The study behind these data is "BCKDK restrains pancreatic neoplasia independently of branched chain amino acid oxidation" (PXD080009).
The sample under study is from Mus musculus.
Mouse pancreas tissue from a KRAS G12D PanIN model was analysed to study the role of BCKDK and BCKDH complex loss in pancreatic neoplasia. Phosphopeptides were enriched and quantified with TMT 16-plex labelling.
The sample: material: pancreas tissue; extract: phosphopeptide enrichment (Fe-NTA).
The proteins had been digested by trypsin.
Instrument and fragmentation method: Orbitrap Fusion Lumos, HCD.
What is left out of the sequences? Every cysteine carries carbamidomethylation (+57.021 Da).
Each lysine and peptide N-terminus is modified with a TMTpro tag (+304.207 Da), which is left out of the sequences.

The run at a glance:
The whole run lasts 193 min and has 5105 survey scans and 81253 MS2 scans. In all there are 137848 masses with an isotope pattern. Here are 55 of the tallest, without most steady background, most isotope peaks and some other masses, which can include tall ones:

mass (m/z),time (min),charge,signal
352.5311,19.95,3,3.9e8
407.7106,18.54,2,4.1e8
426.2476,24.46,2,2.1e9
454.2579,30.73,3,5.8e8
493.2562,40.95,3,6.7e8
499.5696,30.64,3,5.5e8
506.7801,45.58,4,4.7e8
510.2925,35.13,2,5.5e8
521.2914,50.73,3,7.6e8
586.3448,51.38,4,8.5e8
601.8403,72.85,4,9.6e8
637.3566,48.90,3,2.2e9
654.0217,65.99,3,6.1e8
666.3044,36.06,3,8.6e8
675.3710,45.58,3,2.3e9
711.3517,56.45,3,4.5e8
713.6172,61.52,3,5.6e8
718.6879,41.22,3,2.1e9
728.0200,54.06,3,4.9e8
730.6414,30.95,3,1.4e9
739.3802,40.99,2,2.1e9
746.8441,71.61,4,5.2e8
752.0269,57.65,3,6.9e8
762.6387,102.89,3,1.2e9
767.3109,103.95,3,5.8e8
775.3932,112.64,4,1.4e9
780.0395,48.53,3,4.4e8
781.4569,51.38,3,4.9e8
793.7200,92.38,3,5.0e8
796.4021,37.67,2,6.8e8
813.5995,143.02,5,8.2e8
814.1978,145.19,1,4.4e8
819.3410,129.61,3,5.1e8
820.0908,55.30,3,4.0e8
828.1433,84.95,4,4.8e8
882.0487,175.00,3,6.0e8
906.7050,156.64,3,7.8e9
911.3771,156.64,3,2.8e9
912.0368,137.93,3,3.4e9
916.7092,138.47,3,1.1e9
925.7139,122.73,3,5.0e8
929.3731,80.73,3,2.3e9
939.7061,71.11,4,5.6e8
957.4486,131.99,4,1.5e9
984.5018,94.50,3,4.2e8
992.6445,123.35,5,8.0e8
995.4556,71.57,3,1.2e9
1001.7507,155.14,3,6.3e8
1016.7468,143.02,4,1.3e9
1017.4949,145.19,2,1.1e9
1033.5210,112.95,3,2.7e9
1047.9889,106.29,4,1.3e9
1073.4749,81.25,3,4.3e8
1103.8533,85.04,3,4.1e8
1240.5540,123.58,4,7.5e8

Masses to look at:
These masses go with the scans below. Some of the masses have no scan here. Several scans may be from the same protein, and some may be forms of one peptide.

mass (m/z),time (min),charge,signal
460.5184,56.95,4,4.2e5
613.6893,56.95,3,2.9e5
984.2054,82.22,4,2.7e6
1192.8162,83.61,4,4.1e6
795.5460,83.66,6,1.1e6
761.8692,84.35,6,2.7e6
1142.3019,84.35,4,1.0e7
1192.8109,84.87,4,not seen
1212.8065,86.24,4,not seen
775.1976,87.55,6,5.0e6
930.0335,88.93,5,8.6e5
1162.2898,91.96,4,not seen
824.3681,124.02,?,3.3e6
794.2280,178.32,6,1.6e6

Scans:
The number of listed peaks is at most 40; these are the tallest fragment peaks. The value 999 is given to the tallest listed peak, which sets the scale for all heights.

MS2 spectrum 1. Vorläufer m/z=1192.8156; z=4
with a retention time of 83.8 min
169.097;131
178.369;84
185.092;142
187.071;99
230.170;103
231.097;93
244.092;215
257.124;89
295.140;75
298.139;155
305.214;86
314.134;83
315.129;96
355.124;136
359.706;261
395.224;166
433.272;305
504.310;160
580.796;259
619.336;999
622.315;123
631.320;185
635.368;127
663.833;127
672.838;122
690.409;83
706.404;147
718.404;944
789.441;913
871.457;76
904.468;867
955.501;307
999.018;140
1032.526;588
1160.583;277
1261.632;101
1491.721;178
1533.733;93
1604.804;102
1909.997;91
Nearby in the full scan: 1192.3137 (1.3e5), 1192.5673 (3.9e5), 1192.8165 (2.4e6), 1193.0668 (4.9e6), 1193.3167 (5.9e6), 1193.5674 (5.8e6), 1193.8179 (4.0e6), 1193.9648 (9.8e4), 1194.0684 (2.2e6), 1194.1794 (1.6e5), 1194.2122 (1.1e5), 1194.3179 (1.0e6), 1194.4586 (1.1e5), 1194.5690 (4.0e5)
Top hit: QADVADQQTTELPAENGETENQSPASEEEKEAKS[Phospho]D (fairly high, 85%)
From: Non-histone chromosomal protein HMG-14 (Hmgn1, P18608)
Ion assignments:
- b1+, 433.27
- b2+, 504.31
- b3+, 619.34
- b4+, 718.40
- b5+, 789.44
- b6+, 904.47
- b7+, 1032.53
- b8+, 1160.58
- b9+, 1261.63
- b11+, 1491.72
- b12+, 1604.80
- y3-H3PO4+, 635.37
- y4-H3PO4+, 706.40
- y10-H3PO4++, 871.46
- y12-H3PO4+, 1910.00
- y12-H3PO4++, 955.50
- y13-H3PO4++, 999.02
- y23-H3PO4++, 1533.73
- a4+, 690.41
- PA internal, 169.10
- SP internal, 185.09
- AD internal, 187.07
- TE internal, 231.10
- DQ internal, 244.09
- QQ internal, 257.12
- PAE internal, 298.14
- ADQ internal, 315.13
- tag ion, 305.21

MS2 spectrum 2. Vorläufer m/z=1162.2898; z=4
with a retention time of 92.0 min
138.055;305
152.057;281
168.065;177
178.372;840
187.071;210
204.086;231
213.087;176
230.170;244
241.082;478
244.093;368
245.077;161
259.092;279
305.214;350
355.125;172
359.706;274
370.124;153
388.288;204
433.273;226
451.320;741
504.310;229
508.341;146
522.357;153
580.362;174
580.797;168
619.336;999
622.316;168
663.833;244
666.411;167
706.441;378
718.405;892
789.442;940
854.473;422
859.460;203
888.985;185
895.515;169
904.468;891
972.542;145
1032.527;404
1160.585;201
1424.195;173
Top hit: QADVADQQTTELPAENGETENQS[Phospho]PAS[Phospho]EEEKEAK (very low, 35%); alternatively QADVADQQT[Phospho]TELPAENGETENQSPAS[Phospho]EEEKEAK (very low, 30%); alternatively QADVADQQTT[Phospho]ELPAENGETENQSPAS[Phospho]EEEKEAK (very low, 10%); alternatively QADVADQQT[Phospho]TELPAENGETENQS[Phospho]PASEEEKEAK (very low, 5%)
The peaks do not settle the modification site.
From: Non-histone chromosomal protein HMG-14 (Hmgn1, P18608), if the peptide is right
Ion assignments, assuming the first:
- y1+, 451.32
- y2+, 522.36
- b1+, 433.27
- b2+, 504.31
- b3+, 619.34
- b4+, 718.41
- b5+, 789.44
- b6+, 904.47
- b7+, 1032.53
- b8+, 1160.59
- y10-H3PO4++, 854.47
- AD internal, 187.07
- EE-H2O internal, 241.08
- DQ internal, 244.09
- EE internal, 259.09
- tag ion, 305.21

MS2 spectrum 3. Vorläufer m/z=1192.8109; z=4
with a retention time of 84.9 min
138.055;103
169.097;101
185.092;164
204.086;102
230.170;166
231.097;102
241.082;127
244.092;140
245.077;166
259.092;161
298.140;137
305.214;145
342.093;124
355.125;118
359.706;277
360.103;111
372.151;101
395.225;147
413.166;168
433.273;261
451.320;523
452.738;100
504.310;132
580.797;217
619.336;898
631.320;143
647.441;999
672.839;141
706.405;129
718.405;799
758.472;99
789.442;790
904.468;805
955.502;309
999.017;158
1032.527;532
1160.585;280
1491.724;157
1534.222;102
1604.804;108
The same precursor as scan 1. The peaks in common include that scan's b3+, b4+, b5+, b6+, b7+, b8+, b11+ and b12+.
Top hit: QADVADQQTTELPAENGETENQSPASEEEKEAKS[Phospho]D (medium, 70%); alternatively QADVADQQTTELPAENGETENQSPAS[Phospho]EEEKEAKSD (very low, 15%)
The peaks do not settle the modification site.
From: Non-histone chromosomal protein HMG-14 (Hmgn1, P18608)
Ion assignments, assuming the first:
- b1+, 433.27
- b2+, 504.31
- b3+, 619.34
- b4+, 718.41
- b5+, 789.44
- b6+, 904.47
- b7+, 1032.53
- b8+, 1160.59
- b11+, 1491.72
- b12+, 1604.80
- y4-H3PO4+, 706.41
- y12-H3PO4++, 955.50
- y13-H3PO4++, 999.02
- PA internal, 169.10
- SP internal, 185.09
- TE internal, 231.10
- EE-H2O internal, 241.08
- DQ internal, 244.09
- EE internal, 259.09
- PAE internal, 298.14
- DQQ internal, 372.15
- tag ion, 305.21

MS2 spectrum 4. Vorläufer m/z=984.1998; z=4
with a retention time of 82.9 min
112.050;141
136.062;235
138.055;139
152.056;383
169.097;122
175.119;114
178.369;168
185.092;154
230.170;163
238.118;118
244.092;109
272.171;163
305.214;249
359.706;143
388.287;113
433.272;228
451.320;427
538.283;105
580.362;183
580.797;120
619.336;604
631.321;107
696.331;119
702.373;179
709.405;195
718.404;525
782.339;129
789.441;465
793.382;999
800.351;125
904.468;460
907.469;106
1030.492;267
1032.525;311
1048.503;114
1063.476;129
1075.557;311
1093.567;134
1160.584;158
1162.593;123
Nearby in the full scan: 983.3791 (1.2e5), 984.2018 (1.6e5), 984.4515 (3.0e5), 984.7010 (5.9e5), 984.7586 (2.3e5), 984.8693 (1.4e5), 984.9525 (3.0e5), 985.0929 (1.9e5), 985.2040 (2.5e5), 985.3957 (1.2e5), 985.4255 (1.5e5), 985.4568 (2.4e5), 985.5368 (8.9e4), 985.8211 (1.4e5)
Against scan 1, the neutral mass is about 834.46 Da lighter. Recurring here: scan 1's b1+, b3+, b4+, b5+, b6+, b7+ and b8+.
Top hit: QADVADQQTTELPAENGETENQSPAS[Phospho]EEEK (medium, 80%); alternatively QADVADQQTTELPAENGETENQS[Phospho]PASEEEK (very low, 10%)
The peaks do not settle the modification site.
From: Non-histone chromosomal protein HMG-14 (Hmgn1, P18608)
Ion assignments, assuming the first:
- y1+, 451.32
- y2+, 580.36
- y3+, 709.41
- b1+, 433.27
- b3+, 619.34
- b4+, 718.40
- b5+, 789.44
- b6+, 904.47
- b7+, 1032.53
- b8+, 1160.58
- y5-H3PO4+, 907.47
- y7-H3PO4+, 1075.56
- y7-H3PO4++, 538.28
- y8-H3PO4+, 1162.59
- PA internal, 169.10
- SP internal, 185.09
- DQ internal, 244.09
- tag ion, 305.21

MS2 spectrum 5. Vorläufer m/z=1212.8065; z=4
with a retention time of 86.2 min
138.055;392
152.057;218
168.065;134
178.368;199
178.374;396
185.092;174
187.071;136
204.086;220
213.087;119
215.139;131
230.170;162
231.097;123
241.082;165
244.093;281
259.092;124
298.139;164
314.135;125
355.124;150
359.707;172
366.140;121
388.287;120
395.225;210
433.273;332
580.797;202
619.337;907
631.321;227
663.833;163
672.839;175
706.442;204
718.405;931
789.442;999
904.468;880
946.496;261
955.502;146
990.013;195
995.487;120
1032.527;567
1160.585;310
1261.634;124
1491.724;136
Top hit: QADVADQQTTELPAENGETENQS[Phospho]PASEEEKEAKS[Phospho]D (low, 40%); alternatively QADVADQQTTELPAENGETENQS[Phospho]PAS[Phospho]EEEKEAKSD (very low, 25%); alternatively QADVADQQTTELPAENGETENQSPAS[Phospho]EEEKEAKS[Phospho]D (very low, 10%)
The peaks do not settle the modification site.
From: Non-histone chromosomal protein HMG-14 (Hmgn1, P18608), if the peptide is right
Ion assignments, assuming the first:
- b1+, 433.27
- b3+, 619.34
- b4+, 718.41
- b5+, 789.44
- b6+, 904.47
- b7+, 1032.53
- b8+, 1160.59
- b9+, 1261.63
- b11+, 1491.72
- y12-H3PO4++, 955.50
- y12-H2O++, 995.49
- AD internal, 187.07
- TE-H2O internal, 213.09
- TE internal, 231.10
- EE-H2O internal, 241.08
- DQ internal, 244.09
- EE internal, 259.09
- PAE internal, 298.14

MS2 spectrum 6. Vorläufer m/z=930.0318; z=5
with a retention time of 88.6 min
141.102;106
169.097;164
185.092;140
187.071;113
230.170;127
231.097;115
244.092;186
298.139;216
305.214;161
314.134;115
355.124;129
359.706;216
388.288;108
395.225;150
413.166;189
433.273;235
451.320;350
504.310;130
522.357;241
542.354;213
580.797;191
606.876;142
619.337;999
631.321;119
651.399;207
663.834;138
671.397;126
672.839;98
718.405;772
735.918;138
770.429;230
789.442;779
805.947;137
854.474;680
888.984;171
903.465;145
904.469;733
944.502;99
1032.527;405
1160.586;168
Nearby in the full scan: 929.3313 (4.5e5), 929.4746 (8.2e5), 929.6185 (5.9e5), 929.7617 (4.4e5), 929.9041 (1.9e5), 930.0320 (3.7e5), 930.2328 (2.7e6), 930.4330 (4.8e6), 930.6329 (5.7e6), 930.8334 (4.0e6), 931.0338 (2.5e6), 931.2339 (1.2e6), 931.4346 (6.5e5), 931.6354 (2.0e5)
Top hit: QADVADQQTT[Phospho]ELPAENGETENQSPAS[Phospho]EEEKEAK (low, 45%); alternatively QADVADQQTTELPAENGETENQS[Phospho]PAS[Phospho]EEEKEAK (low, 40%); alternatively QADVADQQT[Phospho]TELPAENGETENQSPAS[Phospho]EEEKEAK (very low, 5%); alternatively QADVADQQTTELPAENGET[Phospho]ENQSPAS[Phospho]EEEKEAK (very low, 5%)
The peaks do not settle the modification site.
From: Non-histone chromosomal protein HMG-14 (Hmgn1, P18608)
Ion assignments, assuming the first:
- y1+, 451.32
- y2+, 522.36
- y3+, 651.40
- y4++, 542.35
- y5++, 606.88
- y6++, 671.40
- y7++, 735.92
- y10++, 903.47
- b1+, 433.27
- b2+, 504.31
- b3+, 619.34
- b4+, 718.41
- b5+, 789.44
- b6+, 904.47
- b7+, 1032.53
- b8+, 1160.59
- y8-H3PO4++, 770.43
- y9-H3PO4++, 805.95
- y10-H3PO4++, 854.47
- PA-CO internal, 141.10
- PA internal, 169.10
- SP internal, 185.09
- AD internal, 187.07
- ET internal, 231.10
- DQ internal, 244.09
- PAE internal, 298.14
- tag ion, 305.21

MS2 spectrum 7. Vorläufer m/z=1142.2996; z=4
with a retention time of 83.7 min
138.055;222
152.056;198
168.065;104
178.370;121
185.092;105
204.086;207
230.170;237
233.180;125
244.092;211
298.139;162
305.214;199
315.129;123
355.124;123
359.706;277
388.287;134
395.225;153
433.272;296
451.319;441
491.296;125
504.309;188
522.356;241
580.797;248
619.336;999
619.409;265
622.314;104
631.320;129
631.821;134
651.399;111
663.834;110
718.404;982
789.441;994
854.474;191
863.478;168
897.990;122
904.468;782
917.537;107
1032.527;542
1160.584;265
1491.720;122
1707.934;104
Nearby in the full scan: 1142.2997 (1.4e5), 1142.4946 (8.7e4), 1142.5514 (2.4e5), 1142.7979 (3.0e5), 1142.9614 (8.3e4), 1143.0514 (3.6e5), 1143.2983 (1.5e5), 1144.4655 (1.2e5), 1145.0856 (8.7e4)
Top hit: QADVADQQTTELPAENGETENQS[Phospho]PASEEEKEAK (low, 45%); alternatively QADVADQQTTELPAENGETENQSPAS[Phospho]EEEKEAK (low, 40%)
The peaks do not settle the modification site.
From: Non-histone chromosomal protein HMG-14 (Hmgn1, P18608)
Ion assignments, assuming the first:
- y1+, 451.32
- y2+, 522.36
- y3+, 651.40
- y10++, 863.48
- b1+, 433.27
- b2+, 504.31
- b3+, 619.34
- b4+, 718.40
- b5+, 789.44
- b6+, 904.47
- b7+, 1032.53
- b8+, 1160.58
- b11+, 1491.72
- y10-H2O+, 1707.93
- y10-H2O++, 854.47
- y11-H3PO4++, 897.99
- DQ internal, 244.09
- PAE internal, 298.14
- ADQ internal, 315.13
- tag ion, 305.21

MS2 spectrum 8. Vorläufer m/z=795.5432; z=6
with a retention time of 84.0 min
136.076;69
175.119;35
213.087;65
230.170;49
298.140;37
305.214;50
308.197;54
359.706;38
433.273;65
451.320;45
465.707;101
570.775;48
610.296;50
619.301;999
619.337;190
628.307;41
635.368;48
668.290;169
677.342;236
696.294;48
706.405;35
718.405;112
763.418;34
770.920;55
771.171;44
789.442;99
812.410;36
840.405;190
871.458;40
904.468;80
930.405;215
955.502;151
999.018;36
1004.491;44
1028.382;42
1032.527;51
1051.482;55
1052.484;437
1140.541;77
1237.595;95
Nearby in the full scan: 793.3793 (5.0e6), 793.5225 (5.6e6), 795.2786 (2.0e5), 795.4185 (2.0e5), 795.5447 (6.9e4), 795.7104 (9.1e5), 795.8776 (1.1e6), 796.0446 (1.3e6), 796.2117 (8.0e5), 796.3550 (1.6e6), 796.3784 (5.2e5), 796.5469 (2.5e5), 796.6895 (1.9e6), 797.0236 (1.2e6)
The same neutral mass as scan 1, in a different charge state and at about the same time. The peaks in common include that scan's b1+, b3+, b4+, b5+, b6+ and b7+.
Top hit: QADVADQQTTELPAENGETENQSPASEEEKEAKS[Phospho]D (fairly high, 90%)
From: Non-histone chromosomal protein HMG-14 (Hmgn1, P18608)
Ion assignments:
- y8++, 812.41
- y12++, 1004.49
- b1+, 433.27
- b3+, 619.34
- b4+, 718.41
- b5+, 789.44
- b6+, 904.47
- b7+, 1032.53
- y3-H3PO4+, 635.37
- y4-H3PO4+, 706.41
- y8-H3PO4++, 763.42
- y10-H3PO4++, 871.46
- y12-H3PO4++, 955.50
- y13-H3PO4++, 999.02
- PAE internal, 298.14
- tag ion, 305.21

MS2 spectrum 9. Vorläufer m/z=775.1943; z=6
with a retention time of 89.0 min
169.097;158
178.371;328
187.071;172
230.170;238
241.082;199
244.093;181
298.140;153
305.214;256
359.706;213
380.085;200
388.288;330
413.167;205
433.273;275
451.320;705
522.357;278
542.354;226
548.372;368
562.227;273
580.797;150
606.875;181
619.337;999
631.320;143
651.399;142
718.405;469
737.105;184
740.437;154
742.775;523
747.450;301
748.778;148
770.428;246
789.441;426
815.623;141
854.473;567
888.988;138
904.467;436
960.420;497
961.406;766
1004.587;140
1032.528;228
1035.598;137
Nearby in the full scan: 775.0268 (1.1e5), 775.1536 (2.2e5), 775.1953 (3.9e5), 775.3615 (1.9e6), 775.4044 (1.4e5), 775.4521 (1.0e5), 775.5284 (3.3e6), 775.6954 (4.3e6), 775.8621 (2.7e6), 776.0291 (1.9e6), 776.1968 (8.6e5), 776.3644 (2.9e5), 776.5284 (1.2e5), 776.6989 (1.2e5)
Against scan 8, this peptide measures about 122.09 Da lighter. Recurring here: that scan's b1+, b3+, b4+, b5+, b6+ and b7+.
Top hit: QADVADQQTTELPAENGETENQS[Phospho]PAS[Phospho]EEEKEAK (medium, 65%); alternatively QADVADQQTT[Phospho]ELPAENGETENQSPAS[Phospho]EEEKEAK (very low, 10%); alternatively QADVADQQTTELPAENGET[Phospho]ENQSPAS[Phospho]EEEKEAK (very low, 10%)
The peaks do not settle the modification site.
From: Non-histone chromosomal protein HMG-14 (Hmgn1, P18608)
Ion assignments, assuming the first:
- y1+, 451.32
- y2+, 522.36
- y3+, 651.40
- y4++, 542.35
- y5++, 606.88
- b1+, 433.27
- b3+, 619.34
- b4+, 718.41
- b5+, 789.44
- b6+, 904.47
- b7+, 1032.53
- y8-H3PO4++, 770.43
- y10-H3PO4++, 854.47
- PA internal, 169.10
- AD internal, 187.07
- DQ internal, 244.09
- PAE internal, 298.14
- tag ion, 305.21

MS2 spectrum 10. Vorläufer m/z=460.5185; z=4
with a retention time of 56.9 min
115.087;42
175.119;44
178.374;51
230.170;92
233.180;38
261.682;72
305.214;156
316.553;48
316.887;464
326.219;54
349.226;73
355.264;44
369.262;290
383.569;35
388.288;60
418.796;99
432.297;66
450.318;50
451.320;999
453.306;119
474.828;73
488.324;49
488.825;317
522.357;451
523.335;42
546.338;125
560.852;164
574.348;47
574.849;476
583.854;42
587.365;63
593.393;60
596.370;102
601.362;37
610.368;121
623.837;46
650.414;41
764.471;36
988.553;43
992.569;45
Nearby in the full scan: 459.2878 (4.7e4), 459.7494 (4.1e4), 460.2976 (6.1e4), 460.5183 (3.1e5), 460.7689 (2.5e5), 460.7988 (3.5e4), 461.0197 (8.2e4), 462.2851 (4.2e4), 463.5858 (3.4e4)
Top hit: KVS[Phospho]ADGAAK (high, 99%)
From: Non-histone chromosomal protein HMG-14 (Hmgn1, P18608)
Ion assignments:
- y1+, 451.32
- y2+, 522.36
- y2++, 261.68
- y3+, 593.39
- y4+, 650.41
- b1++, 369.26
- b2++, 418.80
- b6++, 623.84
- b3-H3PO4++, 453.31
- b4-H3PO4++, 488.83
- b5-H3PO4++, 546.34
- b6-H3PO4++, 574.85
- b7-H3PO4++, 610.37
- tag ion, 305.21

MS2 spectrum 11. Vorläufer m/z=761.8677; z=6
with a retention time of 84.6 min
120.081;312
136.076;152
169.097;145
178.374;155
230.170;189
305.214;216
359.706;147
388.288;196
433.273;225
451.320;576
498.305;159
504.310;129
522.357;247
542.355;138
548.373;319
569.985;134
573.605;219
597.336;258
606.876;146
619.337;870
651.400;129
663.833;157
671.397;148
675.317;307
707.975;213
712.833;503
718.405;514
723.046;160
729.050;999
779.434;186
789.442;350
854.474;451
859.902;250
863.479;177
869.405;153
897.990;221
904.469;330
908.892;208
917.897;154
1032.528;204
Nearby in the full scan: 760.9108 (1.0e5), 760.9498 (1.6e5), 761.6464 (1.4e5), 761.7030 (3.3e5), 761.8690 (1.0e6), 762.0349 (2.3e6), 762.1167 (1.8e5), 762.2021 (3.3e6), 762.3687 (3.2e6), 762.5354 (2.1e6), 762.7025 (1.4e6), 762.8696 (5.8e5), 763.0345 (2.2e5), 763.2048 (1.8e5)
Compared with scan 8, this peptide measures about 202.05 Da lighter. Shared peaks include scan 8's b1+, b3+, b4+, b5+, b6+ and b7+.
Top hit: QADVADQQTTELPAENGETENQS[Phospho]PASEEEKEAK (medium, 80%); alternatively QADVADQQTTELPAENGETENQSPAS[Phospho]EEEKEAK (very low, 10%)
The peaks do not settle the modification site.
From: Non-histone chromosomal protein HMG-14 (Hmgn1, P18608)
Ion assignments, assuming the first:
- y1+, 451.32
- y2+, 522.36
- y3+, 651.40
- y4++, 542.36
- y5++, 606.88
- y6++, 671.40
- y8++, 779.43
- y10++, 863.48
- b1+, 433.27
- b2+, 504.31
- b3+, 619.34
- b4+, 718.41
- b5+, 789.44
- b6+, 904.47
- b7+, 1032.53
- y10-H2O++, 854.47
- y11-H3PO4++, 897.99
- PA internal, 169.10
- tag ion, 305.21

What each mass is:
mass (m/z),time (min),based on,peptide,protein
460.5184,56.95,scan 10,KVS[Phospho]ADGAAK,Hmgn1
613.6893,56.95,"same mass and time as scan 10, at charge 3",KVS[Phospho]ADGAAK,Hmgn1
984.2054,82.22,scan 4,QADVADQQTTELPAENGETENQSPAS[Phospho]EEEK (site uncertain),Hmgn1
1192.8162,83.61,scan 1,QADVADQQTTELPAENGETENQSPASEEEKEAKS[Phospho]D,Hmgn1
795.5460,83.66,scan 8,QADVADQQTTELPAENGETENQSPASEEEKEAKS[Phospho]D,Hmgn1
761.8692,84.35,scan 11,QADVADQQTTELPAENGETENQS[Phospho]PASEEEKEAK (site uncertain),Hmgn1
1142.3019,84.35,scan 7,QADVADQQTTELPAENGETENQS[Phospho]PASEEEKEAK (site uncertain),Hmgn1
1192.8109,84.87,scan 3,QADVADQQTTELPAENGETENQSPASEEEKEAKS[Phospho]D (site uncertain),Hmgn1
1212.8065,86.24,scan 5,QADVADQQTTELPAENGETENQS[Phospho]PASEEEKEAKS[Phospho]D (only a guess),"Hmgn1, if the peptide is right"
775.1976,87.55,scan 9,QADVADQQTTELPAENGETENQS[Phospho]PAS[Phospho]EEEKEAK (site uncertain),Hmgn1
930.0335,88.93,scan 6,QADVADQQTT[Phospho]ELPAENGETENQSPAS[Phospho]EEEKEAK (site uncertain),Hmgn1
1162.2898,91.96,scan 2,QADVADQQTTELPAENGETENQS[Phospho]PAS[Phospho]EEEKEAK (only a guess),"Hmgn1, if the peptide is right"
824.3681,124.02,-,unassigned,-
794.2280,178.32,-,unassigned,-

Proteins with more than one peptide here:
- Scans 1, 3, 4, 6, 7, 8, 9, 10 and 11: 4 peptides of Non-histone chromosomal protein HMG-14 (Hmgn1, P18608). These scans cover residues 5-13 and 62-96 of its 96 residues. Scans 2 and 5 may belong here too.